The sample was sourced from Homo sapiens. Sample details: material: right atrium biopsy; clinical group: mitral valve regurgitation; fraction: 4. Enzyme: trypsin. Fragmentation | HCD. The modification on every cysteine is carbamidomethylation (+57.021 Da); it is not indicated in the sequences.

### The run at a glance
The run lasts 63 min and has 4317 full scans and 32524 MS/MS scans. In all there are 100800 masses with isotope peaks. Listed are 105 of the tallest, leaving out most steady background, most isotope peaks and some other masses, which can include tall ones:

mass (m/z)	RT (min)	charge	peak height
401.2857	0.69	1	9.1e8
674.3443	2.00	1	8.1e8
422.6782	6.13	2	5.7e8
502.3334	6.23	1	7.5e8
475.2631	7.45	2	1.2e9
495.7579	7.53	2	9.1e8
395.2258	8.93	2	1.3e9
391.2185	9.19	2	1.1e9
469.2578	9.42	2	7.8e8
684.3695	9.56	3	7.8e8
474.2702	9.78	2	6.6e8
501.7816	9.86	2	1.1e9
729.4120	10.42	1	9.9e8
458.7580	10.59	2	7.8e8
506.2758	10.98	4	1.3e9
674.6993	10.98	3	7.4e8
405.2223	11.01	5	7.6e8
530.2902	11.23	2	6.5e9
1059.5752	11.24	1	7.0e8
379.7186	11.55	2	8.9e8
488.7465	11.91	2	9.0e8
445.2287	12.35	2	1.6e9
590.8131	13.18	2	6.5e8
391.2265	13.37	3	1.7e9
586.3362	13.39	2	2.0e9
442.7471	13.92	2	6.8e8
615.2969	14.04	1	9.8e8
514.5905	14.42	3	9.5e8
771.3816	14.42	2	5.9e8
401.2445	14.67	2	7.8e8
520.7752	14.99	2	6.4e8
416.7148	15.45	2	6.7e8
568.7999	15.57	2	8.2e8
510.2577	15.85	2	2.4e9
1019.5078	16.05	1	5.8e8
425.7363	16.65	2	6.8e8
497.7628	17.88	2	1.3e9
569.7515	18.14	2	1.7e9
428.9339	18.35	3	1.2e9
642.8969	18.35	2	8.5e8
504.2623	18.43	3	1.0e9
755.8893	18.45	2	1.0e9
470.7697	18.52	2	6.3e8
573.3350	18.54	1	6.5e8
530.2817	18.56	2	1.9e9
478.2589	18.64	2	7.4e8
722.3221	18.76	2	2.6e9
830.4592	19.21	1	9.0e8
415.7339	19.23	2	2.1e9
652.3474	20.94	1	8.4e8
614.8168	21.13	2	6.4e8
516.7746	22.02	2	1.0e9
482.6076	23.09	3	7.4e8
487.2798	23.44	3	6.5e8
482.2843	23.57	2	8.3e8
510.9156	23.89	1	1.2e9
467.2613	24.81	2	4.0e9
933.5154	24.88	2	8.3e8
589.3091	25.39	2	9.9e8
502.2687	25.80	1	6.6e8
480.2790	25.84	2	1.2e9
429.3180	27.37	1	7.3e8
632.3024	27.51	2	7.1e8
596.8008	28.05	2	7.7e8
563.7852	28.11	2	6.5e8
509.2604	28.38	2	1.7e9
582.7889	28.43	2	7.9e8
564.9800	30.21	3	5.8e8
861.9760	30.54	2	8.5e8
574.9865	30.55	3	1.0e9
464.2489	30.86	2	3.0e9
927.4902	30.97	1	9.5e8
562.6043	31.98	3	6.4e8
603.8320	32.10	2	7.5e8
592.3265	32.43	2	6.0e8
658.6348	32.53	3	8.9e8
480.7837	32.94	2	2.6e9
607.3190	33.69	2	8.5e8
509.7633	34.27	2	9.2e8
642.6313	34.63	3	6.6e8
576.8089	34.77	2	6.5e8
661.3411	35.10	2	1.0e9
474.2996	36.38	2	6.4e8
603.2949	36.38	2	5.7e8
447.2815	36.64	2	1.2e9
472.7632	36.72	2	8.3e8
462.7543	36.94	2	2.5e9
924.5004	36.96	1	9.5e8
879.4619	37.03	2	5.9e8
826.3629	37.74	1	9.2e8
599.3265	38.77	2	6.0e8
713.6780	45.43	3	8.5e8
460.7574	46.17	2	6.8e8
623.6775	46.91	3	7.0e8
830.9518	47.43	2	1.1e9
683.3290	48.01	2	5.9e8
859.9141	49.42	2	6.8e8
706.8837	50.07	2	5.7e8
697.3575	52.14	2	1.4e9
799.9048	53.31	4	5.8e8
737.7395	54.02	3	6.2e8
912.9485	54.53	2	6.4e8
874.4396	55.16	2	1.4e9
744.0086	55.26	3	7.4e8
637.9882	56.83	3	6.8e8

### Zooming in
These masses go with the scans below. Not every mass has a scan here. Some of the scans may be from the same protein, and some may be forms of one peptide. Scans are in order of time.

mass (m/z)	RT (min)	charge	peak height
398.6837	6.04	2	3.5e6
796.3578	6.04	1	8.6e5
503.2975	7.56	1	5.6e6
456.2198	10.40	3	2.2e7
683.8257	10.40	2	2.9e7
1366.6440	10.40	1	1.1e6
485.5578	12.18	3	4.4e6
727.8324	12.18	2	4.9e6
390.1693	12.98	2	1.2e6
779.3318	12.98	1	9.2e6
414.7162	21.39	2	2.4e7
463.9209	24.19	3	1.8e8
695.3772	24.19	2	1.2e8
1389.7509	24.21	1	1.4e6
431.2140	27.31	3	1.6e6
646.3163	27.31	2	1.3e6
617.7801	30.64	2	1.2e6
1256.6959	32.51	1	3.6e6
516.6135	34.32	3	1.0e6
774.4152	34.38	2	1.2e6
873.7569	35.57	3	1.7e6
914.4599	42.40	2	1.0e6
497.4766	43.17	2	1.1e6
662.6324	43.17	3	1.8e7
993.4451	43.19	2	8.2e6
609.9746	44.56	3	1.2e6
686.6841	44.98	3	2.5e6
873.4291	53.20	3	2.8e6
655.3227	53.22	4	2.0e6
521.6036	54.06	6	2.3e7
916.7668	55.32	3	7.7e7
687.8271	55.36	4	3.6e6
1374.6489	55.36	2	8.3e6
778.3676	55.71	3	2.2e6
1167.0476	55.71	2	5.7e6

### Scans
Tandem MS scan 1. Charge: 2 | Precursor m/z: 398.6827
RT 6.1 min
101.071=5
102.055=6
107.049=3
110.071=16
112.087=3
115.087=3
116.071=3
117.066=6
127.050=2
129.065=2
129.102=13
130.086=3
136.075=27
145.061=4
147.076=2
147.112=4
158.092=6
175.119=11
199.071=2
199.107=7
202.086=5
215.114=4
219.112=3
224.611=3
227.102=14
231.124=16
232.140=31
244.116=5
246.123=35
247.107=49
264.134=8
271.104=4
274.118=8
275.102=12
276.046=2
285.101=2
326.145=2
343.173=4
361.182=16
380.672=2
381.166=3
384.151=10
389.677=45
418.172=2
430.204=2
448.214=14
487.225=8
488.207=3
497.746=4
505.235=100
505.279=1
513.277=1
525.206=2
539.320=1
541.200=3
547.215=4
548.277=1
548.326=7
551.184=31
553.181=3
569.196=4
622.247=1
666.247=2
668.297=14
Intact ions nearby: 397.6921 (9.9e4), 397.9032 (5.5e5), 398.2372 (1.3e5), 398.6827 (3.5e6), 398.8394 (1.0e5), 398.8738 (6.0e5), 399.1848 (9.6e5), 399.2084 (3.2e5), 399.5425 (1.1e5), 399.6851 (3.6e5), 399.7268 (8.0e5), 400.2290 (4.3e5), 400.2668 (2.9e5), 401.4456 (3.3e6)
Interpreted peaks: 175.119 -> y(1), 232.140 -> y(2), 361.182 -> y(3), 448.214 -> y(4), 224.611 -> y(4) 2+, 505.235 -> y(5), 668.297 -> y(6), 622.247 -> b(6), 158.092 -> y(1)-NH3, 215.114 -> y(2)-NH3, 343.173 -> y(3)-H2O, 430.204 -> y(4)-H2O, 487.225 -> y(5)-H2O, 488.207 -> y(5)-NH3, 244.116 -> y(5)-H2O 2+, 274.118 -> b(2)-H2O, 275.102 -> b(2)-NH3, 418.172 -> b(4)-H2O, 547.215 -> b(5)-H2O, 101.071 -> a(1), 264.134 -> a(2), 389.677 -> precursor-H2O 2+, 117.066 -> int GS-CO, 127.050 -> int GS-H2O, 145.061 -> int GS, 102.055 -> imm(E), 112.087 -> imm(R-NH3), 136.075 -> imm(Y)
Hits: {"QYGSEGR": "confident, 99%"}

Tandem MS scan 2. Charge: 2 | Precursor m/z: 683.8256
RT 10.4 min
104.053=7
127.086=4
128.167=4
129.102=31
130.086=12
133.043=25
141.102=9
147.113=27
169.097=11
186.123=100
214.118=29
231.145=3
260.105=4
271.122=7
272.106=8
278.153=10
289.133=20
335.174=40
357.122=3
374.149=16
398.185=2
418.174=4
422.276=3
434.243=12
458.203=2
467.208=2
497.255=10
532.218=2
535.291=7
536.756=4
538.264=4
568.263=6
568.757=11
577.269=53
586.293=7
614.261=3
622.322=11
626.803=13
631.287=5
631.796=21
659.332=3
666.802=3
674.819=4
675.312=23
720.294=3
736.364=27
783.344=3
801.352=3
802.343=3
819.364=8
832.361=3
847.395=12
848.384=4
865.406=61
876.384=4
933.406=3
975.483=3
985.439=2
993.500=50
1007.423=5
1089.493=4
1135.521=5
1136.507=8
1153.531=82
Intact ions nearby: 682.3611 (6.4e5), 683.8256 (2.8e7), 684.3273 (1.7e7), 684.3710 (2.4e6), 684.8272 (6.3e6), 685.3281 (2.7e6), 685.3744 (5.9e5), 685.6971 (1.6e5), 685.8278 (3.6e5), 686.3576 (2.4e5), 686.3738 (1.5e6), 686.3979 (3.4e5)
Interpreted peaks: 147.113 -> y(1), 278.153 -> y(2), 335.174 -> y(3), 434.243 -> y(4), 535.291 -> y(5), 622.322 -> y(6), 736.364 -> y(7), 865.406 -> y(8), 993.500 -> y(9), 497.255 -> y(9) 2+, 1153.531 -> y(10), 577.269 -> y(10) 2+, 626.803 -> y(11) 2+, 214.118 -> b(2), 374.149 -> b(3), 631.287 -> b(5), 832.361 -> b(7), 933.406 -> b(8), 467.208 -> b(8) 2+, 1089.493 -> b(10), 129.102 -> y(1)-H2O, 130.086 -> y(1)-NH3, 847.395 -> y(8)-H2O, 848.384 -> y(8)-NH3, 975.483 -> y(9)-H2O, 1135.521 -> y(10)-H2O, 1136.507 -> y(10)-NH3, 568.263 -> y(10)-H2O 2+, 568.757 -> y(10)-NH3 2+, 357.122 -> b(3)-NH3, 614.261 -> b(5)-NH3, 458.203 -> b(8)-H2O 2+, 186.123 -> a(2), 674.819 -> precursor-H2O 2+, 675.312 -> precursor-NH3 2+, 260.105 -> int VC, 289.133 -> int CK, 418.174 -> int CKE, 532.218 -> int CKEN, 104.053 -> imm(M), 133.043 -> imm(C(cam))
Hits: {"NVCKENSTVGMK": "confident, 99%"}

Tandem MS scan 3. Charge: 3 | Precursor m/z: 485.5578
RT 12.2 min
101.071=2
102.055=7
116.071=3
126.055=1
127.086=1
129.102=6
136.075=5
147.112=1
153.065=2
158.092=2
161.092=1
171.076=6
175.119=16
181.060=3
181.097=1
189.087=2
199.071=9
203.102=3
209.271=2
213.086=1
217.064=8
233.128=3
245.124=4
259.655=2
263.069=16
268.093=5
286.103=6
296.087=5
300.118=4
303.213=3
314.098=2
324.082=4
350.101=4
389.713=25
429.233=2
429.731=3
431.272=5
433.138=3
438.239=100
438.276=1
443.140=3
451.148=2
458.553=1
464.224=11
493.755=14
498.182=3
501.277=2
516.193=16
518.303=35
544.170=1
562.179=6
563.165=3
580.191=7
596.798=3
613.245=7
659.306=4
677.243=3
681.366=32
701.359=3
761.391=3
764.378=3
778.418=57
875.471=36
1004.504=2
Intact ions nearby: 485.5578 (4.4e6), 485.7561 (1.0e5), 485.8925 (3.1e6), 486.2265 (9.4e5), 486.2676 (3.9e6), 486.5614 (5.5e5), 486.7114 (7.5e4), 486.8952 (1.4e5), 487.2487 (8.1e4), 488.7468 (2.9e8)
Interpreted peaks: 175.119 -> y(1), 303.213 -> y(2), 431.272 -> y(3), 518.303 -> y(4), 259.655 -> y(4) 2+, 681.366 -> y(5), 778.418 -> y(6), 389.713 -> y(6) 2+, 875.471 -> y(7), 438.239 -> y(7) 2+, 596.798 -> y(10) 2+, 263.069 -> b(2), 350.101 -> b(3), 451.148 -> b(4), 580.191 -> b(5), 677.243 -> b(6), 158.092 -> y(1)-NH3, 501.277 -> y(4)-NH3, 761.391 -> y(6)-NH3, 429.233 -> y(7)-H2O 2+, 429.731 -> y(7)-NH3 2+, 493.755 -> y(8)-H2O 2+, 199.071 -> b(2)-CH4SO, 286.103 -> b(3)-CH4SO, 433.138 -> b(4)-H2O, 516.193 -> b(5)-CH4SO, 562.179 -> b(5)-H2O, 613.245 -> b(6)-CH4SO, 464.224 -> precursor-CH4SO 3+, 161.092 -> int ST-CO, 171.076 -> int ST-H2O, 189.087 -> int ST, 701.359 -> int PPYSQK, 101.071 -> imm(Q), 102.055 -> imm(E), 136.075 -> imm(Y)
Hits: {"M(+15.99)DSTEPPYSQKR": "confident, 99%"}

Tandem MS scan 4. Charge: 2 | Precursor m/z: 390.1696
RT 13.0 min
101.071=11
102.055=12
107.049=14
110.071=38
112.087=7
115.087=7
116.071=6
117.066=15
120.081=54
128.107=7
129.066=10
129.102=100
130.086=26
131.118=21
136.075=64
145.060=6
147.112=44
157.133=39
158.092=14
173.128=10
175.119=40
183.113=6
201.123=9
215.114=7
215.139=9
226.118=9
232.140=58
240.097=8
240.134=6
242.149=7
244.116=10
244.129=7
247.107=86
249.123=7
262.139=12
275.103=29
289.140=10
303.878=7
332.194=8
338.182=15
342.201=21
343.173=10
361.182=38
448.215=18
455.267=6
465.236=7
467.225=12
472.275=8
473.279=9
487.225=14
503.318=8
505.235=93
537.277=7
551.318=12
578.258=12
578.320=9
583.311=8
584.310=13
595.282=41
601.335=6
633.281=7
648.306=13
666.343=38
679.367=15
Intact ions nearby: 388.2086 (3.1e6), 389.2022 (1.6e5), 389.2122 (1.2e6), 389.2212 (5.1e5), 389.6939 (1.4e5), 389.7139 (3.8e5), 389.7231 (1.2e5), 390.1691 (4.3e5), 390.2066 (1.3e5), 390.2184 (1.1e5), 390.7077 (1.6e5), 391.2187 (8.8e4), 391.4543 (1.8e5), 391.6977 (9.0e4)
Relative to scan 1, the neutral mass is about 17.03 Da lighter. Shared peaks include scan 1's y(1), y(2), y(3), y(4) and y(5).
Interpreted peaks: 175.119 -> y(1), 232.140 -> y(2), 361.182 -> y(3), 448.215 -> y(4), 505.235 -> y(5), 275.103 -> b(2), 158.092 -> y(1)-NH3, 215.114 -> y(2)-NH3, 343.173 -> y(3)-H2O, 487.225 -> y(5)-H2O, 244.116 -> y(5)-H2O 2+, 247.107 -> a(2), 101.071 -> imm(Q), 102.055 -> imm(E), 112.087 -> imm(R-NH3), 136.075 -> imm(Y)
Hits: {"(-17.03)-QYGSEGR": "confident, 99%"}

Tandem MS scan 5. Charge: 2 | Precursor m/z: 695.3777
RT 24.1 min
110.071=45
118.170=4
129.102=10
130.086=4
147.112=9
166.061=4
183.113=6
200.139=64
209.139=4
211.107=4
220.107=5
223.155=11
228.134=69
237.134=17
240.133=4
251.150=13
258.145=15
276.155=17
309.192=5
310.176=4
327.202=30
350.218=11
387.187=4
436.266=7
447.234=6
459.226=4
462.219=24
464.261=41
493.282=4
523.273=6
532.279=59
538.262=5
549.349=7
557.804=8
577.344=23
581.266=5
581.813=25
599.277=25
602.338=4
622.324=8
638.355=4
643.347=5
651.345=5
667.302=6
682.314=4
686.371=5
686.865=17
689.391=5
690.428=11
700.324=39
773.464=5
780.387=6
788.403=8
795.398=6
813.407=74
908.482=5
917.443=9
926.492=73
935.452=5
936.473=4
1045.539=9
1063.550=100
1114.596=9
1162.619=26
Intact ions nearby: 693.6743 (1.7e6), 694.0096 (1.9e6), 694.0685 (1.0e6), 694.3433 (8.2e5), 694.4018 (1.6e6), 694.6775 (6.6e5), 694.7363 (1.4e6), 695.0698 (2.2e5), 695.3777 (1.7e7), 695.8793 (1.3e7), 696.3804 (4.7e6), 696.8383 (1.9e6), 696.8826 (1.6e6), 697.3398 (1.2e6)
Interpreted peaks: 147.112 -> y(1), 276.155 -> y(2), 462.219 -> y(4), 599.277 -> y(5), 700.324 -> y(6), 813.407 -> y(7), 926.492 -> y(8), 1063.550 -> y(9), 532.279 -> y(9) 2+, 1162.619 -> y(10), 581.813 -> y(10) 2+, 638.355 -> y(11) 2+, 228.134 -> b(2), 327.202 -> b(3), 464.261 -> b(4), 577.344 -> b(5), 690.428 -> b(6), 493.282 -> b(9) 2+, 1114.596 -> b(10), 557.804 -> b(10) 2+, 622.324 -> b(11) 2+, 129.102 -> y(1)-H2O, 130.086 -> y(1)-NH3, 258.145 -> y(2)-H2O, 387.187 -> y(3)-H2O, 581.266 -> y(5)-H2O, 682.314 -> y(6)-H2O, 795.398 -> y(7)-H2O, 908.482 -> y(8)-H2O, 1045.539 -> y(9)-H2O, 523.273 -> y(9)-H2O 2+, 211.107 -> b(2)-NH3, 309.192 -> b(3)-H2O, 310.176 -> b(3)-NH3, 447.234 -> b(4)-NH3, 773.464 -> b(7)-H2O, 200.139 -> a(2), 436.266 -> a(4), 549.349 -> a(5), 686.371 -> precursor-H2O 2+, 686.865 -> precursor-NH3 2+, 209.139 -> int VH-CO, 223.155 -> int HI-CO, 237.134 -> int VH, 251.150 -> int HI, 350.218 -> int LVH, 110.071 -> imm(H)
Hits: {"NLVHIITHGEEK": "confident, 99%"}

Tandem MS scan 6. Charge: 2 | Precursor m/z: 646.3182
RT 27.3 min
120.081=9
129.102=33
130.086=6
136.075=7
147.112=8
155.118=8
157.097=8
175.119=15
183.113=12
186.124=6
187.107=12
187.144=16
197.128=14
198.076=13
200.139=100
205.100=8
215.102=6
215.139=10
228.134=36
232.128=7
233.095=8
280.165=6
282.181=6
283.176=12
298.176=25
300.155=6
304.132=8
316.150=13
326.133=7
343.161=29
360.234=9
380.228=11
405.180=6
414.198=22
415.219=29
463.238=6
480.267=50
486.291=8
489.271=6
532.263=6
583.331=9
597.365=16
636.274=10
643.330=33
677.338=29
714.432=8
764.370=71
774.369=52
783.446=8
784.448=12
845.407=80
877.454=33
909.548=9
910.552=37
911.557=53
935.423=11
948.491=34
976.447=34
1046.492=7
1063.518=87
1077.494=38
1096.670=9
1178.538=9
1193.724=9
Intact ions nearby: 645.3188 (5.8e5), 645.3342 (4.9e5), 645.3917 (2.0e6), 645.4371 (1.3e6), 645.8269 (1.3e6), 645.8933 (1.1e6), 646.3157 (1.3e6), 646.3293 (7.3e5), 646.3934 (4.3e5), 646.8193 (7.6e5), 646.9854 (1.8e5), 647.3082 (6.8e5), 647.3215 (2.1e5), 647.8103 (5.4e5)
Interpreted peaks: 175.119 -> y(1), 480.267 -> y(4), 643.330 -> y(5), 774.369 -> y(6), 845.407 -> y(7), 976.447 -> y(8), 1077.494 -> y(9), 1178.538 -> y(10), 215.139 -> b(2), 463.238 -> y(4)-NH3, 197.128 -> b(2)-H2O, 298.176 -> b(3)-H2O, 187.144 -> a(2), 304.132 -> int TMA, 405.180 -> int TTMA, 136.075 -> imm(Y)
Hits: {"LTTMAMYPHAR": "confident, 99%"}

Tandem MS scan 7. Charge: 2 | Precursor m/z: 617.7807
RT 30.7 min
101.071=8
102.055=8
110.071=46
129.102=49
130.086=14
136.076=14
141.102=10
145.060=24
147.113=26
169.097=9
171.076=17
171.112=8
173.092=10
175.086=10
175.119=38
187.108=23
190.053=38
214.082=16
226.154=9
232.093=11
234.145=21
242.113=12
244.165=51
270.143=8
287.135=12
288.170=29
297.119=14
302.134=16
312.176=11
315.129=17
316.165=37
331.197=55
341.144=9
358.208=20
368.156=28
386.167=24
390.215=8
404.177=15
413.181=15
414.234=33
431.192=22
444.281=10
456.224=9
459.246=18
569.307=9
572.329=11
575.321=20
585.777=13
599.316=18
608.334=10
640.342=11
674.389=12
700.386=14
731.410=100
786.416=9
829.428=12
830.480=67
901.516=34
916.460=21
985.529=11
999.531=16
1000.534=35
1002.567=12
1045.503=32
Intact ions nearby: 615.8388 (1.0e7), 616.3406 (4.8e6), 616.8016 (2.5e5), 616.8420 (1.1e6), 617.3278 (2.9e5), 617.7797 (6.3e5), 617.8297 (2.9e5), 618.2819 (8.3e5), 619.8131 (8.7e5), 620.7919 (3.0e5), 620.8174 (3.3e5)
Interpreted peaks: 175.119 -> y(1), 312.176 -> y(2), 459.246 -> y(3), 572.329 -> y(4), 700.386 -> y(5), 829.428 -> y(6), 916.460 -> y(7), 1045.503 -> y(8), 190.053 -> b(1), 585.777 -> precursor-CH4SO 2+, 101.071 -> imm(Q), 102.055 -> imm(E), 110.071 -> imm(H)
Hits: {"(+42.01)-M(+15.99)ESEQLFHR": "confident, 99%"}

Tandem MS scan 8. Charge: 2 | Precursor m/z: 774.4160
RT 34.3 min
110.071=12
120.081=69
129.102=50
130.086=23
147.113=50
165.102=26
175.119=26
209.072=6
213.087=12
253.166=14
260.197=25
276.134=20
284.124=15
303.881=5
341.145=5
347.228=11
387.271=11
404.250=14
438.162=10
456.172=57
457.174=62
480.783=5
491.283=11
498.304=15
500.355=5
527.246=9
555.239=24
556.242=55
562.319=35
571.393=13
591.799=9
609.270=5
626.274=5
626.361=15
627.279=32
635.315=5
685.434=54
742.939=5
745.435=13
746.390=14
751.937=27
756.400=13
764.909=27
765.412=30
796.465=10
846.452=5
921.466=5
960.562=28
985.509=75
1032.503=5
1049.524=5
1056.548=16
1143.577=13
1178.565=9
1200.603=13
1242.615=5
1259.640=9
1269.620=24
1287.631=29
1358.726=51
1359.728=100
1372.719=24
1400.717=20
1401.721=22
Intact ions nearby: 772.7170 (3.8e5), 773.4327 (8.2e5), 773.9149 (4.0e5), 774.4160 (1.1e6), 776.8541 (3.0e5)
Interpreted peaks: 147.113 -> y(1), 260.197 -> y(2), 347.228 -> y(3), 404.250 -> y(4), 491.283 -> y(5), 562.319 -> y(6), 921.466 -> y(9), 1049.524 -> y(10), 1178.565 -> y(11), 498.304 -> b(4), 626.361 -> b(5), 985.509 -> b(8), 1056.548 -> b(9), 1143.577 -> b(10), 1200.603 -> b(11), 1287.631 -> b(12), 1400.717 -> b(13), 129.102 -> y(1)-H2O, 130.086 -> y(1)-NH3, 1032.503 -> y(10)-NH3, 253.166 -> b(2)-NH3, 756.400 -> b(6)-NH3, 591.799 -> b(11)-H2O 2+, 1269.620 -> b(12)-H2O, 635.315 -> b(12)-H2O 2+, 1259.640 -> a(12), 1372.719 -> a(13), 764.909 -> precursor-H2O 2+, 213.087 -> int PD, 276.134 -> int QF, 284.124 -> int PDA, 120.081 -> imm(F), 765.412 -> precursor-H2O 2+ isotope, 1401.721 -> b(13) isotope
Hits: {"IRVEQFPDASGSLK as its M+1 isotope": "confident, 99%"}

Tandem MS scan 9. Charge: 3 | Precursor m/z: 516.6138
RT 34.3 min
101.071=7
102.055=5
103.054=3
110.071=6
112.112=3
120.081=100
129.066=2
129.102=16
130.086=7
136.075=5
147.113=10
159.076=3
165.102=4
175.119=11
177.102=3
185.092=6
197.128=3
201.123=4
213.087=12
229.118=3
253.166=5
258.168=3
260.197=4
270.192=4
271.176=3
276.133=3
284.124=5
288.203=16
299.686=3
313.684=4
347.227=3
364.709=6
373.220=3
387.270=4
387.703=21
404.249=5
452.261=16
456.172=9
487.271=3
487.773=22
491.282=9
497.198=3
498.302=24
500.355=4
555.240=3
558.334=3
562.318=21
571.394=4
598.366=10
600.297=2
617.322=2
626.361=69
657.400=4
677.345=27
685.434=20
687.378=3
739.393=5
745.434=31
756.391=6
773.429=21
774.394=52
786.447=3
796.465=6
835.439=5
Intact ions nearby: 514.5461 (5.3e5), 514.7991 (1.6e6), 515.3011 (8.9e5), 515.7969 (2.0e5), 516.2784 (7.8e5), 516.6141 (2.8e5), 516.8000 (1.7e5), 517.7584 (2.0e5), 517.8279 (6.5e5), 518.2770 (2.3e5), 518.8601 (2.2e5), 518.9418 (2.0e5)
Interpreted peaks: 147.113 -> y(1), 260.197 -> y(2), 347.227 -> y(3), 404.249 -> y(4), 491.282 -> y(5), 562.318 -> y(6), 677.345 -> y(7), 774.394 -> y(8), 387.703 -> y(8) 2+, 270.192 -> b(2), 498.302 -> b(4), 626.361 -> b(5), 313.684 -> b(5) 2+, 773.429 -> b(6), 129.102 -> y(1)-H2O, 130.086 -> y(1)-NH3, 253.166 -> b(2)-NH3, 598.366 -> a(5), 745.434 -> a(6), 159.076 -> int AS, 185.092 -> int PD-CO, 201.123 -> int SL, 213.087 -> int PD, 229.118 -> int VE, 276.133 -> int QF, 284.124 -> int PDA, 101.071 -> imm(Q), 102.055 -> imm(E), 120.081 -> imm(F)
Hits: {"IRVEQFPDASGSLK as its M+1 isotope": "confident, 99%"}

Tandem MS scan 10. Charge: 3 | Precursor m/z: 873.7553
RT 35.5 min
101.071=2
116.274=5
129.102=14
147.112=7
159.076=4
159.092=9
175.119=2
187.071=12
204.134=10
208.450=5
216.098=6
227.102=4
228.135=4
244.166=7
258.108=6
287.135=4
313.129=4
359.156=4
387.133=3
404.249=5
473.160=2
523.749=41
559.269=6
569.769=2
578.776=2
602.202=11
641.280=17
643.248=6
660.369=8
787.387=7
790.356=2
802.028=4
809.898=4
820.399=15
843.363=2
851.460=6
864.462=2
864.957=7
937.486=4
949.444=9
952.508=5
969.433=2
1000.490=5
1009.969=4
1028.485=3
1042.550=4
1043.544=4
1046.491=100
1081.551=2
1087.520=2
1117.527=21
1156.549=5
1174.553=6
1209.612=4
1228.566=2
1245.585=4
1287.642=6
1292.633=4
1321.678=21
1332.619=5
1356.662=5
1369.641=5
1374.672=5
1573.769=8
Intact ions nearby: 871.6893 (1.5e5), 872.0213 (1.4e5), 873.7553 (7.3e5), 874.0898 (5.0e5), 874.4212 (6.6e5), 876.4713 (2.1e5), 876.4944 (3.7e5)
Interpreted peaks: 147.112 -> y(1), 204.134 -> y(2), 404.249 -> y(4), 660.369 -> y(7), 820.399 -> y(8), 949.444 -> y(9), 1046.491 -> y(10), 523.749 -> y(10) 2+, 1117.527 -> y(11), 559.269 -> y(11) 2+, 1245.585 -> y(12), 1332.619 -> y(13), 187.071 -> b(2), 258.108 -> b(3), 359.156 -> b(4), 790.356 -> b(8), 1000.490 -> b(10), 1087.520 -> b(11), 1174.553 -> b(12), 1287.642 -> b(13), 1374.672 -> b(14), 1573.769 -> b(16), 787.387 -> b(16) 2+, 129.102 -> y(1)-H2O, 1028.485 -> y(10)-H2O, 1228.566 -> y(12)-NH3, 1156.549 -> b(12)-H2O, 578.776 -> b(12)-H2O 2+, 1356.662 -> b(14)-H2O, 159.076 -> a(2), 216.098 -> int SQ, 227.102 -> int PE, 287.135 -> int SQA, 387.133 -> int PEC, 643.248 -> int PECGAQ, 101.071 -> imm(Q)
Hits: {"GEATTDSKPISSLSQAPECGAQSLGK": "confident, 99%"}

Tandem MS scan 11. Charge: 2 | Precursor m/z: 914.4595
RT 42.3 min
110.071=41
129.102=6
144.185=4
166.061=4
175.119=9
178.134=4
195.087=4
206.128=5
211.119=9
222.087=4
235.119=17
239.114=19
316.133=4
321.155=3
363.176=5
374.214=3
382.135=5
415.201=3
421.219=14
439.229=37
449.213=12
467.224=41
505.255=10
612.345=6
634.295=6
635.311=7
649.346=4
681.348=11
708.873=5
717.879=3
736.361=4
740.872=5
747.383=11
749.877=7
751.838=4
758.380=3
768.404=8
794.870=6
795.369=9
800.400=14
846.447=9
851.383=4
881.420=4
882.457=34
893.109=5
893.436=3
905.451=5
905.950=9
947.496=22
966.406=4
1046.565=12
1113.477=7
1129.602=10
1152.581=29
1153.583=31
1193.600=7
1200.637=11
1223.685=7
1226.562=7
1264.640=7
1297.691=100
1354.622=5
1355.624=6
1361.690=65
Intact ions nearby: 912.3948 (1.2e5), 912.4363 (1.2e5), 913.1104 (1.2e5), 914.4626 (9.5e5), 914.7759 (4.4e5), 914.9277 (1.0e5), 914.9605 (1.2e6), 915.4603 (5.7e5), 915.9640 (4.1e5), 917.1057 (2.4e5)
Interpreted peaks: 175.119 -> y(1), 374.214 -> y(4), 505.255 -> y(5), 634.295 -> y(6), 747.383 -> y(7), 846.447 -> y(8), 947.496 -> y(9), 1046.565 -> y(10), 1193.600 -> y(11), 1264.640 -> y(12), 1361.690 -> y(13), 681.348 -> y(13) 2+, 749.877 -> y(14) 2+, 800.400 -> y(15) 2+, 467.224 -> b(4), 635.311 -> b(6), 881.420 -> b(8), 1129.602 -> y(11)-CH4SO, 1200.637 -> y(12)-CH4SO, 1297.691 -> y(13)-CH4SO, 649.346 -> y(13)-CH4SO 2+, 717.879 -> y(14)-CH4SO 2+, 740.872 -> y(14)-H2O 2+, 768.404 -> y(15)-CH4SO 2+, 449.213 -> b(4)-H2O, 439.229 -> a(4), 882.457 -> precursor-CH4SO 2+, 905.451 -> precursor-H2O 2+, 905.950 -> precursor-NH3 2+, 211.119 -> int TH-CO, 235.119 -> int HP, 239.114 -> int TH, 316.133 -> int PAM(+15.99), 415.201 -> int PAM(+15.99)V, 110.071 -> imm(H)
Hits: {"LDTHPAM(+15.99)VTVLEMGAAR": "confident, 99%"}

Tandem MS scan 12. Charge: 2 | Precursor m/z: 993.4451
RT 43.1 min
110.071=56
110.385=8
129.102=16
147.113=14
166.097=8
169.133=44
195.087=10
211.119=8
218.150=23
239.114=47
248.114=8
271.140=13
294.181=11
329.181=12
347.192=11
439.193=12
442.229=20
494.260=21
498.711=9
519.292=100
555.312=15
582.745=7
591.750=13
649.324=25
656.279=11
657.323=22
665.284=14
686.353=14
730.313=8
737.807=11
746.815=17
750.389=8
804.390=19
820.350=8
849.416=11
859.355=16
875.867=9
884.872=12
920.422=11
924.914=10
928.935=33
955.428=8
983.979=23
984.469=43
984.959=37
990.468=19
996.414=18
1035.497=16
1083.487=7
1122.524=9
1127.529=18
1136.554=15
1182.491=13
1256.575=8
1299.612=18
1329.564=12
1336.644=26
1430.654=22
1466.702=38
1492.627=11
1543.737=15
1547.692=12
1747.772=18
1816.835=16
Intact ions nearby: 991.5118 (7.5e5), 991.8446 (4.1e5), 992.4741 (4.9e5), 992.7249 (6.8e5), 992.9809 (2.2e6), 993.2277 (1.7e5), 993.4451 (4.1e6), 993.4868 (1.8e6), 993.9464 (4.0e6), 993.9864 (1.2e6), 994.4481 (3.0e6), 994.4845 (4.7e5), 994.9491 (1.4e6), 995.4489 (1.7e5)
Interpreted peaks: 147.113 -> y(1), 218.150 -> y(2), 347.192 -> y(3), 494.260 -> y(4), 657.323 -> y(5), 804.390 -> y(6), 990.468 -> y(7), 1127.529 -> y(8), 1256.575 -> y(9), 1547.692 -> y(11), 1747.772 -> y(13), 924.914 -> y(14) 2+, 239.114 -> b(2), 439.193 -> b(4), 730.313 -> b(6), 859.355 -> b(7), 996.414 -> b(8), 498.711 -> b(8) 2+, 1182.491 -> b(9), 591.750 -> b(9) 2+, 1329.564 -> b(10), 665.284 -> b(10) 2+, 1492.627 -> b(11), 746.815 -> b(11) 2+, 820.350 -> b(12) 2+, 884.872 -> b(13) 2+, 129.102 -> y(1)-H2O, 329.181 -> y(3)-H2O, 582.745 -> b(9)-H2O 2+, 656.279 -> b(10)-H2O 2+, 737.807 -> b(11)-H2O 2+, 875.867 -> b(13)-H2O 2+, 211.119 -> a(2), 110.071 -> imm(H)
Hits: {"HTAEYQEHWFYFEAK": "confident, 99%"}

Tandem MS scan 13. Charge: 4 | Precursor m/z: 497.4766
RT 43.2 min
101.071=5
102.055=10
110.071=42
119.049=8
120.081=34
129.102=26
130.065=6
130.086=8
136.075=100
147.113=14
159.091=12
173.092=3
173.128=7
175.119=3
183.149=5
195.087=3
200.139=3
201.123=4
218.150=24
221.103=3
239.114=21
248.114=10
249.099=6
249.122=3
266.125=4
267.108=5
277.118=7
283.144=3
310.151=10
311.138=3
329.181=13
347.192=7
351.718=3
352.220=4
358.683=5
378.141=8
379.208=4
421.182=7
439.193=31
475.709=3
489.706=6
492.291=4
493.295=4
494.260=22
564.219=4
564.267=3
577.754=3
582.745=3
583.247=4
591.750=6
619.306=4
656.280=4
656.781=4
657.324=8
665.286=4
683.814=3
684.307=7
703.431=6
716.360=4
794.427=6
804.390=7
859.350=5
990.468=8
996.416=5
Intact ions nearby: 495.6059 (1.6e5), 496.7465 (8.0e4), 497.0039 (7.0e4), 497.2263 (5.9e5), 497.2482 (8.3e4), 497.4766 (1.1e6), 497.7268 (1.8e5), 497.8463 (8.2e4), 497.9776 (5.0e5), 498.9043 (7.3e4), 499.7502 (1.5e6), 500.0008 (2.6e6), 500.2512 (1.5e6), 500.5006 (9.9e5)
Interpreted peaks: 147.113 -> y(1), 218.150 -> y(2), 347.192 -> y(3), 494.260 -> y(4), 657.324 -> y(5), 804.390 -> y(6), 990.468 -> y(7), 564.267 -> y(8) 2+, 239.114 -> b(2), 310.151 -> b(3), 439.193 -> b(4), 859.350 -> b(7), 996.416 -> b(8), 591.750 -> b(9) 2+, 665.286 -> b(10) 2+, 129.102 -> y(1)-H2O, 130.086 -> y(1)-NH3, 200.139 -> y(2)-H2O, 201.123 -> y(2)-NH3, 329.181 -> y(3)-H2O, 683.814 -> y(10)-H2O 2+, 684.307 -> y(10)-NH3 2+, 221.103 -> b(2)-H2O, 421.182 -> b(4)-H2O, 489.706 -> b(8)-H2O 2+, 582.745 -> b(9)-H2O 2+, 656.280 -> b(10)-H2O 2+, 173.092 -> int TA, 249.099 -> int EH-H2O, 249.122 -> int FE-CO, 267.108 -> int EH, 277.118 -> int FE, 283.144 -> int FY-CO, 311.138 -> int FY, 101.071 -> imm(Q), 102.055 -> imm(E), 110.071 -> imm(H), 120.081 -> imm(F), 136.075 -> imm(Y), 159.091 -> imm(W), 583.247 -> b(9)-H2O 2+ isotope, 656.781 -> b(10)-H2O 2+ isotope
Hits: {"HTAEYQEHWFYFEAK as its M+1 isotope": "confident, 99%"}

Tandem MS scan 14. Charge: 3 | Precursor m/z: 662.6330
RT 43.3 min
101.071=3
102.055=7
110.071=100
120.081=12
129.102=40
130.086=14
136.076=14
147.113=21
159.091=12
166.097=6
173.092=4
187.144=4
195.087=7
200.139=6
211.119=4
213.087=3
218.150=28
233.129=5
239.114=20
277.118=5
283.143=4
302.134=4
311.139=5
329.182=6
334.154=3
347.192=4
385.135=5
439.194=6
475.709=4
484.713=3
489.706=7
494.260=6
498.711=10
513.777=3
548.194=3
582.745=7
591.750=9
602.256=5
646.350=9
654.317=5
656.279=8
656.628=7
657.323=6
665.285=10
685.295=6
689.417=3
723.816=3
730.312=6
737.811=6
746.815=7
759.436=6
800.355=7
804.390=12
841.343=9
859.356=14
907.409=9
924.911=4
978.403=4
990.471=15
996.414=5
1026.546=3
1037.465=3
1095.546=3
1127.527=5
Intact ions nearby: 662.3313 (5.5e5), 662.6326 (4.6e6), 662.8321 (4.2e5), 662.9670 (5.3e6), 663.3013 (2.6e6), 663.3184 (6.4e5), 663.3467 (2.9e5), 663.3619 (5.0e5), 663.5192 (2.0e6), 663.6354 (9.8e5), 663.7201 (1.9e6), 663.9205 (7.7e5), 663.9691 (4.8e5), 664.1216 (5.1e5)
Same neutral mass as scan 12, in a different charge state and at about the same time. Shared peaks include that scan's y(2), y(3), y(4), y(5), y(6), y(7), y(8) and y(14) 2+.
Interpreted peaks: 147.113 -> y(1), 218.150 -> y(2), 347.192 -> y(3), 494.260 -> y(4), 657.323 -> y(5), 804.390 -> y(6), 990.471 -> y(7), 1127.527 -> y(8), 924.911 -> y(14) 2+, 239.114 -> b(2), 439.194 -> b(4), 602.256 -> b(5), 730.312 -> b(6), 859.356 -> b(7), 996.414 -> b(8), 498.711 -> b(8) 2+, 591.750 -> b(9) 2+, 665.285 -> b(10) 2+, 746.815 -> b(11) 2+, 129.102 -> y(1)-H2O, 130.086 -> y(1)-NH3, 200.139 -> y(2)-H2O, 329.182 -> y(3)-H2O, 841.343 -> b(7)-H2O, 978.403 -> b(8)-H2O, 489.706 -> b(8)-H2O 2+, 582.745 -> b(9)-H2O 2+, 656.279 -> b(10)-H2O 2+, 737.811 -> b(11)-H2O 2+, 211.119 -> a(2), 656.628 -> precursor-H2O 3+, 173.092 -> int TA, 277.118 -> int FE, 283.143 -> int FY-CO, 302.134 -> int TAE, 311.139 -> int FY, 334.154 -> int WF, 101.071 -> imm(Q), 102.055 -> imm(E), 110.071 -> imm(H), 120.081 -> imm(F), 136.076 -> imm(Y), 159.091 -> imm(W)
Hits: {"HTAEYQEHWFYFEAK": "confident, 99%"}

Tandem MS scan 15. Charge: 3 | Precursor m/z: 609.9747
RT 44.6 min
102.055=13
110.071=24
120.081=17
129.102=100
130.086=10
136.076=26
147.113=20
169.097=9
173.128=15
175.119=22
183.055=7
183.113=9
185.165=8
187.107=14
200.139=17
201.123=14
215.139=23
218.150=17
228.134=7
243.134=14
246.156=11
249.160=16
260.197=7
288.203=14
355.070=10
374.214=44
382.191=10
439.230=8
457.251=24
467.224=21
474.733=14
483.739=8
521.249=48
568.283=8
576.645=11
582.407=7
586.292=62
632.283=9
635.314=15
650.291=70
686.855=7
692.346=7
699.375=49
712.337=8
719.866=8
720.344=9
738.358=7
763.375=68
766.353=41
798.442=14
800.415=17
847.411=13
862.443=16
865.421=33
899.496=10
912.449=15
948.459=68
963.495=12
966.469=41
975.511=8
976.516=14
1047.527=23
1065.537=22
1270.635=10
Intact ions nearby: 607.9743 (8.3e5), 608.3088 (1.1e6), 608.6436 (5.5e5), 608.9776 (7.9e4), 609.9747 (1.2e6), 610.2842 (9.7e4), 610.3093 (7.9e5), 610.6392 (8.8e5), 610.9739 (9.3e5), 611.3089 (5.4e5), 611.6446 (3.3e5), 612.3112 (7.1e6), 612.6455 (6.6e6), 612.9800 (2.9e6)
The same neutral mass as scan 11, at another charge, but 2 min later. A modification may sit on another residue here, which would move the fragments between the two sites. The peaks in common include that scan's b(4), b(6), y(1) and y(4).
Interpreted peaks: 175.119 -> y(1), 246.156 -> y(2), 374.214 -> y(4), 521.249 -> y(5), 650.291 -> y(6), 763.375 -> y(7), 382.191 -> y(7) 2+, 862.443 -> y(8), 963.495 -> y(9), 467.224 -> b(4), 635.314 -> b(6), 766.353 -> b(7), 865.421 -> b(8), 966.469 -> b(9), 483.739 -> b(9) 2+, 1065.537 -> b(10), 457.251 -> y(5)-CH4SO, 586.292 -> y(6)-CH4SO, 632.283 -> y(6)-H2O, 699.375 -> y(7)-CH4SO, 798.442 -> y(8)-CH4SO, 899.496 -> y(9)-CH4SO, 847.411 -> b(8)-H2O, 948.459 -> b(9)-H2O, 474.733 -> b(9)-H2O 2+, 1047.527 -> b(10)-H2O, 201.123 -> a(2), 439.230 -> a(4), 738.358 -> a(7), 169.097 -> int PA, 215.139 -> int LE-CO, 243.134 -> int LE, 102.055 -> imm(E), 110.071 -> imm(H)
Hits: {"LDTHPAMVTVLEM(+15.99)GAAR": "confident, 99%"}

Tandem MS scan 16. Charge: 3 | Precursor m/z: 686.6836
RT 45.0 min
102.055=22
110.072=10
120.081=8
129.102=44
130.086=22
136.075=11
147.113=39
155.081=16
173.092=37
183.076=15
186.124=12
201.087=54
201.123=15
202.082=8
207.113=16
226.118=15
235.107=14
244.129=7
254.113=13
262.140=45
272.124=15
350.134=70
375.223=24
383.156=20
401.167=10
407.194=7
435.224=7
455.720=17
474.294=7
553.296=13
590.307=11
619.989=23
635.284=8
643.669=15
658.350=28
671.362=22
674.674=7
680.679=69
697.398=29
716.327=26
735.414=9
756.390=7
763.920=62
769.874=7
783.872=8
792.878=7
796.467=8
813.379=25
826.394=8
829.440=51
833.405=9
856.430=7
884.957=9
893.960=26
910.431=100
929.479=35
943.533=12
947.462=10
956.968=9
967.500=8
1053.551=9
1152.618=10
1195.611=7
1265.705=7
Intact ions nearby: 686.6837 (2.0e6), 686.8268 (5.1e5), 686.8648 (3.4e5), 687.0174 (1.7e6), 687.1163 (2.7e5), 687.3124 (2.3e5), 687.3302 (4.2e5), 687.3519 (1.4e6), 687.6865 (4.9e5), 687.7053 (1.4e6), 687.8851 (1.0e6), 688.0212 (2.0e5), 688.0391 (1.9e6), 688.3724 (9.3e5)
Interpreted peaks: 147.113 -> y(1), 262.140 -> y(2), 375.223 -> y(3), 474.294 -> y(4), 671.362 -> y(11) 2+, 735.414 -> y(12) 2+, 763.920 -> y(13) 2+, 829.440 -> y(14) 2+, 893.960 -> y(15) 2+, 929.479 -> y(16) 2+, 619.989 -> y(16) 3+, 643.669 -> y(17) 3+, 201.087 -> b(2), 272.124 -> b(3), 401.167 -> b(4), 792.878 -> b(14) 2+, 129.102 -> y(1)-H2O, 130.086 -> y(1)-NH3, 884.957 -> y(15)-H2O 2+, 183.076 -> b(2)-H2O, 254.113 -> b(3)-H2O, 383.156 -> b(4)-H2O, 783.872 -> b(14)-H2O 2+, 833.405 -> b(15)-H2O 2+, 947.462 -> b(17)-H2O 2+, 102.055 -> a(1), 173.092 -> a(2), 244.129 -> a(3), 680.679 -> precursor-H2O 3+, 186.124 -> int GK, 207.113 -> int SF-CO, 235.107 -> int SF, 120.081 -> imm(F), 136.075 -> imm(Y)
Hits: {"EAAEMGKGSFK(+28.03)YAWVLDK": "likely, 75%", "EAAEMGK(+28.03)GSFKYAWVLDK": "unlikely, 5%", "another sequence or form": "unlikely, 20%"}

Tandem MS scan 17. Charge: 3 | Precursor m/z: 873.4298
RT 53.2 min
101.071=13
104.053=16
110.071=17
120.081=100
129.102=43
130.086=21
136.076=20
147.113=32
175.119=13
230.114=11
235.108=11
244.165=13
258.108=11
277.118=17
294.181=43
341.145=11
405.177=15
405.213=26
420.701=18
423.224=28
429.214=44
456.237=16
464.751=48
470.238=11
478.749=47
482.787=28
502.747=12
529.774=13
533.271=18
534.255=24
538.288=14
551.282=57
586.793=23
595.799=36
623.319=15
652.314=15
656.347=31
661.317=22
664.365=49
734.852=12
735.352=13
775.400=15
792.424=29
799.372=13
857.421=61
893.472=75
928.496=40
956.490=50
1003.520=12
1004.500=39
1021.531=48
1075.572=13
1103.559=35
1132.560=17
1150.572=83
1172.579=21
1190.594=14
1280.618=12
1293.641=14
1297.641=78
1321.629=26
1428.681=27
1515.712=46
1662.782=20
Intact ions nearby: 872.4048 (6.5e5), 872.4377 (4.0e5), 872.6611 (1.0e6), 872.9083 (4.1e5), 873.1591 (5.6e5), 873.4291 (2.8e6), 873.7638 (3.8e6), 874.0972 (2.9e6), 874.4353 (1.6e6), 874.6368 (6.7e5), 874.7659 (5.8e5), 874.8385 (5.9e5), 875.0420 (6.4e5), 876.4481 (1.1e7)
Interpreted peaks: 147.113 -> y(1), 294.181 -> y(2), 423.224 -> y(3), 551.282 -> y(4), 664.365 -> y(5), 792.424 -> y(6), 893.472 -> y(7), 1021.531 -> y(8), 1150.572 -> y(9), 1297.641 -> y(10), 1428.681 -> y(11), 1515.712 -> y(12), 1662.782 -> y(13), 656.347 -> b(7), 857.421 -> b(9), 429.214 -> b(9) 2+, 956.490 -> b(10), 478.749 -> b(10) 2+, 1103.559 -> b(11), 1190.594 -> b(12), 595.799 -> b(12) 2+, 1321.629 -> b(13), 661.317 -> b(13) 2+, 734.852 -> b(14) 2+, 799.372 -> b(15) 2+, 129.102 -> y(1)-H2O, 130.086 -> y(1)-NH3, 405.213 -> y(3)-H2O, 533.271 -> y(4)-H2O, 534.255 -> y(4)-NH3, 775.400 -> y(6)-NH3, 1003.520 -> y(8)-H2O, 1004.500 -> y(8)-NH3, 1132.560 -> y(9)-H2O, 1280.618 -> y(10)-NH3, 420.701 -> b(9)-NH3 2+, 470.238 -> b(10)-NH3 2+, 1172.579 -> b(12)-H2O, 586.793 -> b(12)-H2O 2+, 652.314 -> b(13)-H2O 2+, 928.496 -> a(10), 1293.641 -> a(13), 230.114 -> int QT, 235.108 -> int FS, 258.108 -> int EQ, 277.118 -> int FE, 405.177 -> int FEQ, 101.071 -> imm(Q), 104.053 -> imm(M), 120.081 -> imm(F), 735.352 -> b(14) 2+ isotope
Hits: {"KRAGGAN(+0.98)SNVFSMFEQTQIQEFK": "probable, 85%", "KRAGGANSN(+0.98)VFSMFEQTQIQEFK": "unlikely, 5%"}

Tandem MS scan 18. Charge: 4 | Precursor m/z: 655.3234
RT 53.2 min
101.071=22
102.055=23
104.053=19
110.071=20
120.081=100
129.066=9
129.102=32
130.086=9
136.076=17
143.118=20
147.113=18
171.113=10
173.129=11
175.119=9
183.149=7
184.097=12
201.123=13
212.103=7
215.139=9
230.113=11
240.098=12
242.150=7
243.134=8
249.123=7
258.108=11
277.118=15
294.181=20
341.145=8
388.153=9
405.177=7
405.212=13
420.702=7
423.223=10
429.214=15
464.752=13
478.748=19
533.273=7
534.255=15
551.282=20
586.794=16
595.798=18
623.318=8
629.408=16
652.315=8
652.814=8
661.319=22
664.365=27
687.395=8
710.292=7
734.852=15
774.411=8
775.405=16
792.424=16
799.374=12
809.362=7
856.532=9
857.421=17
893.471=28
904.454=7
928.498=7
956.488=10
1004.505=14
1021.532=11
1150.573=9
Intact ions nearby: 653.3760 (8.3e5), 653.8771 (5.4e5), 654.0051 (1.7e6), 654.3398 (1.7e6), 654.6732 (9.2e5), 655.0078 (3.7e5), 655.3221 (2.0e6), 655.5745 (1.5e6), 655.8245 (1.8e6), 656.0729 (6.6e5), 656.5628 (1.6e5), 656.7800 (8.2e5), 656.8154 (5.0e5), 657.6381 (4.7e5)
The same neutral mass as scan 17, at another charge and at about the same time. A modification may sit on another residue here, which would move the fragments between the two sites. Shared peaks include scan 17's y(2), y(3), y(4), y(5), y(6), y(7), y(8) and y(9).
Interpreted peaks: 147.113 -> y(1), 294.181 -> y(2), 423.223 -> y(3), 551.282 -> y(4), 664.365 -> y(5), 792.424 -> y(6), 893.471 -> y(7), 1021.532 -> y(8), 1150.573 -> y(9), 857.421 -> b(9), 429.214 -> b(9) 2+, 956.488 -> b(10), 478.748 -> b(10) 2+, 595.798 -> b(12) 2+, 661.319 -> b(13) 2+, 734.852 -> b(14) 2+, 799.374 -> b(15) 2+, 129.102 -> y(1)-H2O, 130.086 -> y(1)-NH3, 405.212 -> y(3)-H2O, 533.273 -> y(4)-H2O, 534.255 -> y(4)-NH3, 774.411 -> y(6)-H2O, 775.405 -> y(6)-NH3, 1004.505 -> y(8)-NH3, 420.702 -> b(9)-NH3 2+, 586.794 -> b(12)-H2O 2+, 928.498 -> a(10), 129.066 -> int AG, 212.103 -> int QT-H2O, 230.113 -> int QT, 240.098 -> int EQ-H2O, 242.150 -> int QI, 249.123 -> int FE-CO, 258.108 -> int EQ, 277.118 -> int FE, 405.177 -> int FEQ, 101.071 -> imm(Q), 102.055 -> imm(E), 104.053 -> imm(M), 120.081 -> imm(F)
Hits: {"KRAGGANSN(+0.98)VFSMFEQTQIQEFK": "possible, 55%", "KRAGGAN(+0.98)SNVFSMFEQTQIQEFK": "possible, 40%"}

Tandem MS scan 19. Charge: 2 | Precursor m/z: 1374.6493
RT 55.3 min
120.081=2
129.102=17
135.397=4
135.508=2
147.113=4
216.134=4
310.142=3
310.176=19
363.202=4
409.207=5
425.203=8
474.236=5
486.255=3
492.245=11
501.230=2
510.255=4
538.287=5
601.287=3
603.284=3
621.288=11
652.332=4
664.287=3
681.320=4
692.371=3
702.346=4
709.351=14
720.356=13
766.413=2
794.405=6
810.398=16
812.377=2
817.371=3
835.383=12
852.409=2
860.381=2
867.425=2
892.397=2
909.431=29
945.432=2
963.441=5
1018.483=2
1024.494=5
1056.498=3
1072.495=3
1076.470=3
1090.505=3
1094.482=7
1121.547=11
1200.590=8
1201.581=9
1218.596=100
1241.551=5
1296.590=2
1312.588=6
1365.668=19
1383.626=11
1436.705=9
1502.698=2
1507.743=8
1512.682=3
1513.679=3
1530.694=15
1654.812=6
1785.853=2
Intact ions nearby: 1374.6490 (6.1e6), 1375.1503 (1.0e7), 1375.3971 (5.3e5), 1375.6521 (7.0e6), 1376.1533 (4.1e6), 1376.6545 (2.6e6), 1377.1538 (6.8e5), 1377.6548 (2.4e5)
Interpreted peaks: 147.113 -> y(1), 310.176 -> y(2), 425.203 -> y(3), 538.287 -> y(4), 652.332 -> y(5), 709.351 -> y(6), 810.398 -> y(7), 1024.494 -> y(9), 1121.547 -> y(10), 1218.596 -> y(11), 1365.668 -> y(12), 1436.705 -> y(13), 1507.743 -> y(14), 1654.812 -> y(15), 1785.853 -> y(16), 363.202 -> b(3), 492.245 -> b(4), 621.288 -> b(5), 720.356 -> b(6), 835.383 -> b(7), 963.441 -> b(8), 1094.482 -> b(9), 1241.551 -> b(10), 1312.588 -> b(11), 1383.626 -> b(12), 1530.694 -> b(13), 129.102 -> y(1)-H2O, 1200.590 -> y(11)-H2O, 1201.581 -> y(11)-NH3, 474.236 -> b(4)-H2O, 702.346 -> b(6)-H2O, 817.371 -> b(7)-H2O, 945.432 -> b(8)-H2O, 1076.470 -> b(9)-H2O, 1512.682 -> b(13)-H2O, 1513.679 -> b(13)-NH3, 1502.698 -> a(13), 216.134 -> int SK, 310.142 -> int PPD, 409.207 -> int PPDV, 486.255 -> int KEEV, 510.255 -> int PPDVT, 120.081 -> imm(F)
Hits: {"FSKEEVDQMFAAFPPDVTGNLDYK": "confident, 99%"}

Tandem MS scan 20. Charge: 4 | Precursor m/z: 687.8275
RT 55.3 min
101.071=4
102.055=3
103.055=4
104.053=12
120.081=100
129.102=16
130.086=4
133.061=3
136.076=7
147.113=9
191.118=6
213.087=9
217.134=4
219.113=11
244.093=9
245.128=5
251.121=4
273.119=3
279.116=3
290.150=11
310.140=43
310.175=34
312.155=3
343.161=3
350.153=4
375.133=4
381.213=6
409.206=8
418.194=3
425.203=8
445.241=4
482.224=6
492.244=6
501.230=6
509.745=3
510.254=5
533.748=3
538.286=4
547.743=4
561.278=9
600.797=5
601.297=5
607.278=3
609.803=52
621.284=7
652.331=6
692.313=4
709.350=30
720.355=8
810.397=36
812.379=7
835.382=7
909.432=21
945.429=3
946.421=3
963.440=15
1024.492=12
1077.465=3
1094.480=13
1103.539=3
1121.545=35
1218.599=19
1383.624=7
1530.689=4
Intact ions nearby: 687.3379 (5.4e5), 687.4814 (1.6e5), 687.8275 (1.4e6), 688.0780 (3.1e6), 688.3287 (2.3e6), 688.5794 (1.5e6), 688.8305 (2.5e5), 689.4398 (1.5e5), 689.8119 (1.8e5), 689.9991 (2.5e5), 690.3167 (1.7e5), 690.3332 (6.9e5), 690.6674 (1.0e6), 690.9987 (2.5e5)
The same neutral mass as scan 19, in a different charge state and at about the same time. Recurring here: that scan's y(3), y(4), y(5), y(6), y(7), y(9), y(10) and y(11).
Interpreted peaks: 147.113 -> y(1), 310.175 -> y(2), 425.203 -> y(3), 538.286 -> y(4), 652.331 -> y(5), 709.350 -> y(6), 810.397 -> y(7), 1024.492 -> y(9), 1121.545 -> y(10), 561.278 -> y(10) 2+, 1218.599 -> y(11), 609.803 -> y(11) 2+, 492.244 -> b(4), 621.284 -> b(5), 720.355 -> b(6), 835.382 -> b(7), 418.194 -> b(7) 2+, 963.440 -> b(8), 482.224 -> b(8) 2+, 1094.480 -> b(9), 547.743 -> b(9) 2+, 1383.624 -> b(12), 692.313 -> b(12) 2+, 1530.689 -> b(13), 129.102 -> y(1)-H2O, 130.086 -> y(1)-NH3, 1103.539 -> y(10)-H2O, 600.797 -> y(11)-H2O 2+, 945.429 -> b(8)-H2O, 946.421 -> b(8)-NH3, 191.118 -> int FA-CO, 213.087 -> int PD, 217.134 -> int FP-CO, 219.113 -> int FA, 244.093 -> int DQ, 245.128 -> int FP, 251.121 -> int MF-CO, 273.119 -> int TGN, 279.116 -> int MF, 290.150 -> int FAA, 310.140 -> int PPD, 312.155 -> int PDV, 343.161 -> int VDQ, 350.153 -> int MFA, 375.133 -> int DQM, 409.206 -> int PPDV, 510.254 -> int PPDVT, 101.071 -> imm(Q), 102.055 -> imm(E), 104.053 -> imm(M), 120.081 -> imm(F), 136.076 -> imm(Y), 601.297 -> y(11)-H2O 2+ isotope
Hits: {"FSKEEVDQMFAAFPPDVTGNLDYK": "confident, 99%"}

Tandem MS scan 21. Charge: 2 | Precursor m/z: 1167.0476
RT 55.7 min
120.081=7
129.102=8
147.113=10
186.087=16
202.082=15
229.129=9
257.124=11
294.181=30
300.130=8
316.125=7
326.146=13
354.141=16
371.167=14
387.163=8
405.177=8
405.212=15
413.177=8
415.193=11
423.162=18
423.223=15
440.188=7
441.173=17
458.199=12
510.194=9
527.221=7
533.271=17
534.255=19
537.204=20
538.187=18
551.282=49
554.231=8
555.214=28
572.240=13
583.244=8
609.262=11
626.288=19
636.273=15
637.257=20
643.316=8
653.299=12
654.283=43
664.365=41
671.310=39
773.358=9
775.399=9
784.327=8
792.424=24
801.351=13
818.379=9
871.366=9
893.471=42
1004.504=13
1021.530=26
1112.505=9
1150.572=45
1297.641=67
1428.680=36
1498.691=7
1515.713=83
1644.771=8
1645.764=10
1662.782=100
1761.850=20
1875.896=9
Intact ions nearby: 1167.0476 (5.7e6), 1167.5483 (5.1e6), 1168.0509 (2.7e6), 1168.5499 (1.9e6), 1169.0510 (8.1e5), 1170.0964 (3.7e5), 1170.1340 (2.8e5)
Against scan 17, this peptide measures about 285.19 Da lighter. The peaks in common include scan 17's y(6), y(7), y(8), y(9), y(10), y(11), y(12) and y(13). Moved by the same mass: scan 17's b(7) to 371.167 (b(5) here), b(9) to 572.240 (b(7) here), b(10) to 671.310 (b(8) here), b(11) to 818.379 (b(9) here).
Interpreted peaks: 147.113 -> y(1), 294.181 -> y(2), 423.223 -> y(3), 551.282 -> y(4), 664.365 -> y(5), 792.424 -> y(6), 893.471 -> y(7), 1021.530 -> y(8), 1150.572 -> y(9), 1297.641 -> y(10), 1428.680 -> y(11), 1515.713 -> y(12), 1662.782 -> y(13), 1761.850 -> y(14), 1875.896 -> y(15), 186.087 -> b(3), 257.124 -> b(4), 371.167 -> b(5), 458.199 -> b(6), 572.240 -> b(7), 671.310 -> b(8), 818.379 -> b(9), 129.102 -> y(1)-H2O, 405.212 -> y(3)-H2O, 533.271 -> y(4)-H2O, 534.255 -> y(4)-NH3, 775.399 -> y(6)-NH3, 1004.504 -> y(8)-NH3, 1498.691 -> y(12)-NH3, 1644.771 -> y(13)-H2O, 1645.764 -> y(13)-NH3, 354.141 -> b(5)-NH3, 440.188 -> b(6)-H2O, 441.173 -> b(6)-NH3, 554.231 -> b(7)-H2O, 555.214 -> b(7)-NH3, 653.299 -> b(8)-H2O, 654.283 -> b(8)-NH3, 801.351 -> b(9)-NH3, 229.129 -> a(4), 643.316 -> a(8), 202.082 -> int NS, 300.130 -> int GGAN, 316.125 -> int NSN, 387.163 -> int ANSN, 405.177 -> int FEQ, 415.193 -> int NSNV, 120.081 -> imm(F)
Hits: {"AGGANSNVFSMFEQTQIQEFK": "confident, 99%"}

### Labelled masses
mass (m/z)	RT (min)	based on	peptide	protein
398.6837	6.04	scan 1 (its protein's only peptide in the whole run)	QYGSEGR	TMED9 (or a close relative) (rests on one peptide)
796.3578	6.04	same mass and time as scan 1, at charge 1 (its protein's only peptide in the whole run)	QYGSEGR	TMED9 (or a close relative) (rests on one peptide)
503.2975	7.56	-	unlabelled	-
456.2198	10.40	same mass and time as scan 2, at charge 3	NVCKENSTVGMK	ADPRHL1
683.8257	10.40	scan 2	NVCKENSTVGMK	ADPRHL1
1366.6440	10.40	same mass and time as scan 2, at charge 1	NVCKENSTVGMK	ADPRHL1
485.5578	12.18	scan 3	M(+15.99)DSTEPPYSQKR	EEF1A1 (or a close relative)
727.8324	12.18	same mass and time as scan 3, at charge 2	M(+15.99)DSTEPPYSQKR	EEF1A1 (or a close relative)
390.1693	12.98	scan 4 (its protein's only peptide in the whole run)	(-17.03)-QYGSEGR	TMED9 (or a close relative) (rests on one peptide)
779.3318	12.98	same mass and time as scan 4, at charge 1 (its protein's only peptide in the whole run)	(-17.03)-QYGSEGR	TMED9 (or a close relative) (rests on one peptide)
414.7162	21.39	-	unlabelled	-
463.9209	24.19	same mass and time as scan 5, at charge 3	NLVHIITHGEEK	MYL2
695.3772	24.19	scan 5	NLVHIITHGEEK	MYL2
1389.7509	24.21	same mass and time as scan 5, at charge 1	NLVHIITHGEEK	MYL2
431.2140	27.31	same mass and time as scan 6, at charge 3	LTTMAMYPHAR	a variant or close relative of RHOT1
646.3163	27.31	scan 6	LTTMAMYPHAR	a variant or close relative of RHOT1
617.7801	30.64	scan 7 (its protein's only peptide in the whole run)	(+42.01)-M(+15.99)ESEQLFHR	CLCN3 (rests on one peptide)
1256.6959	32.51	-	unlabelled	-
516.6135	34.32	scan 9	IRVEQFPDASGSLK as its M+1 isotope	ALPK3
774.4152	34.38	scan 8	IRVEQFPDASGSLK as its M+1 isotope	ALPK3
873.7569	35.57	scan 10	GEATTDSKPISSLSQAPECGAQSLGK	ALPK3
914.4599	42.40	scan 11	LDTHPAM(+15.99)VTVLEMGAAR	TRAP1
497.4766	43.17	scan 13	HTAEYQEHWFYFEAK as its M+1 isotope	ADPRHL1
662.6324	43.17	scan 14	HTAEYQEHWFYFEAK	ADPRHL1
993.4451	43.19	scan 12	HTAEYQEHWFYFEAK	ADPRHL1
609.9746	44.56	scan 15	LDTHPAMVTVLEM(+15.99)GAAR	TRAP1
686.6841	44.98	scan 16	EAAEMGKGSFK(+28.03)YAWVLDK (uncertain)	EEF1A1 (or a close relative), if the peptide is right
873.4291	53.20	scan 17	KRAGGAN(+0.98)SNVFSMFEQTQIQEFK (site uncertain)	MYL2
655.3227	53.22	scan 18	KRAGGANSN(+0.98)VFSMFEQTQIQEFK (site uncertain)	MYL2
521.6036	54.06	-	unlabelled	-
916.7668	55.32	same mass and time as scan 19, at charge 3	FSKEEVDQMFAAFPPDVTGNLDYK	MYL2
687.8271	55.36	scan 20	FSKEEVDQMFAAFPPDVTGNLDYK	MYL2
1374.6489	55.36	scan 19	FSKEEVDQMFAAFPPDVTGNLDYK	MYL2
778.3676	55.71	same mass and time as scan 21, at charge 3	AGGANSNVFSMFEQTQIQEFK	MYL2
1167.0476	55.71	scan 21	AGGANSNVFSMFEQTQIQEFK	MYL2

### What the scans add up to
- Scans 2, 12, 13 and 14: 2 peptides of Inactive ADP-ribosyltransferase ARH2 (ADPRHL1, Q8NDY3). These scans cover residues 21-32 and 213-227 of its 354 residues.
- Scans 5, 17, 18, 19, 20 and 21: 4 peptides of Myosin regulatory light chain 2, ventricular/cardiac muscle isoform (MYL2, P10916). These scans cover residues 8-30 and 130-165 of its 166 residues.
- Scans 8, 9 and 10: 2 peptides of Alpha-protein kinase 3 (ALPK3, Q96L96). These scans cover residues 490-515 and 1280-1293 of its 1705 residues.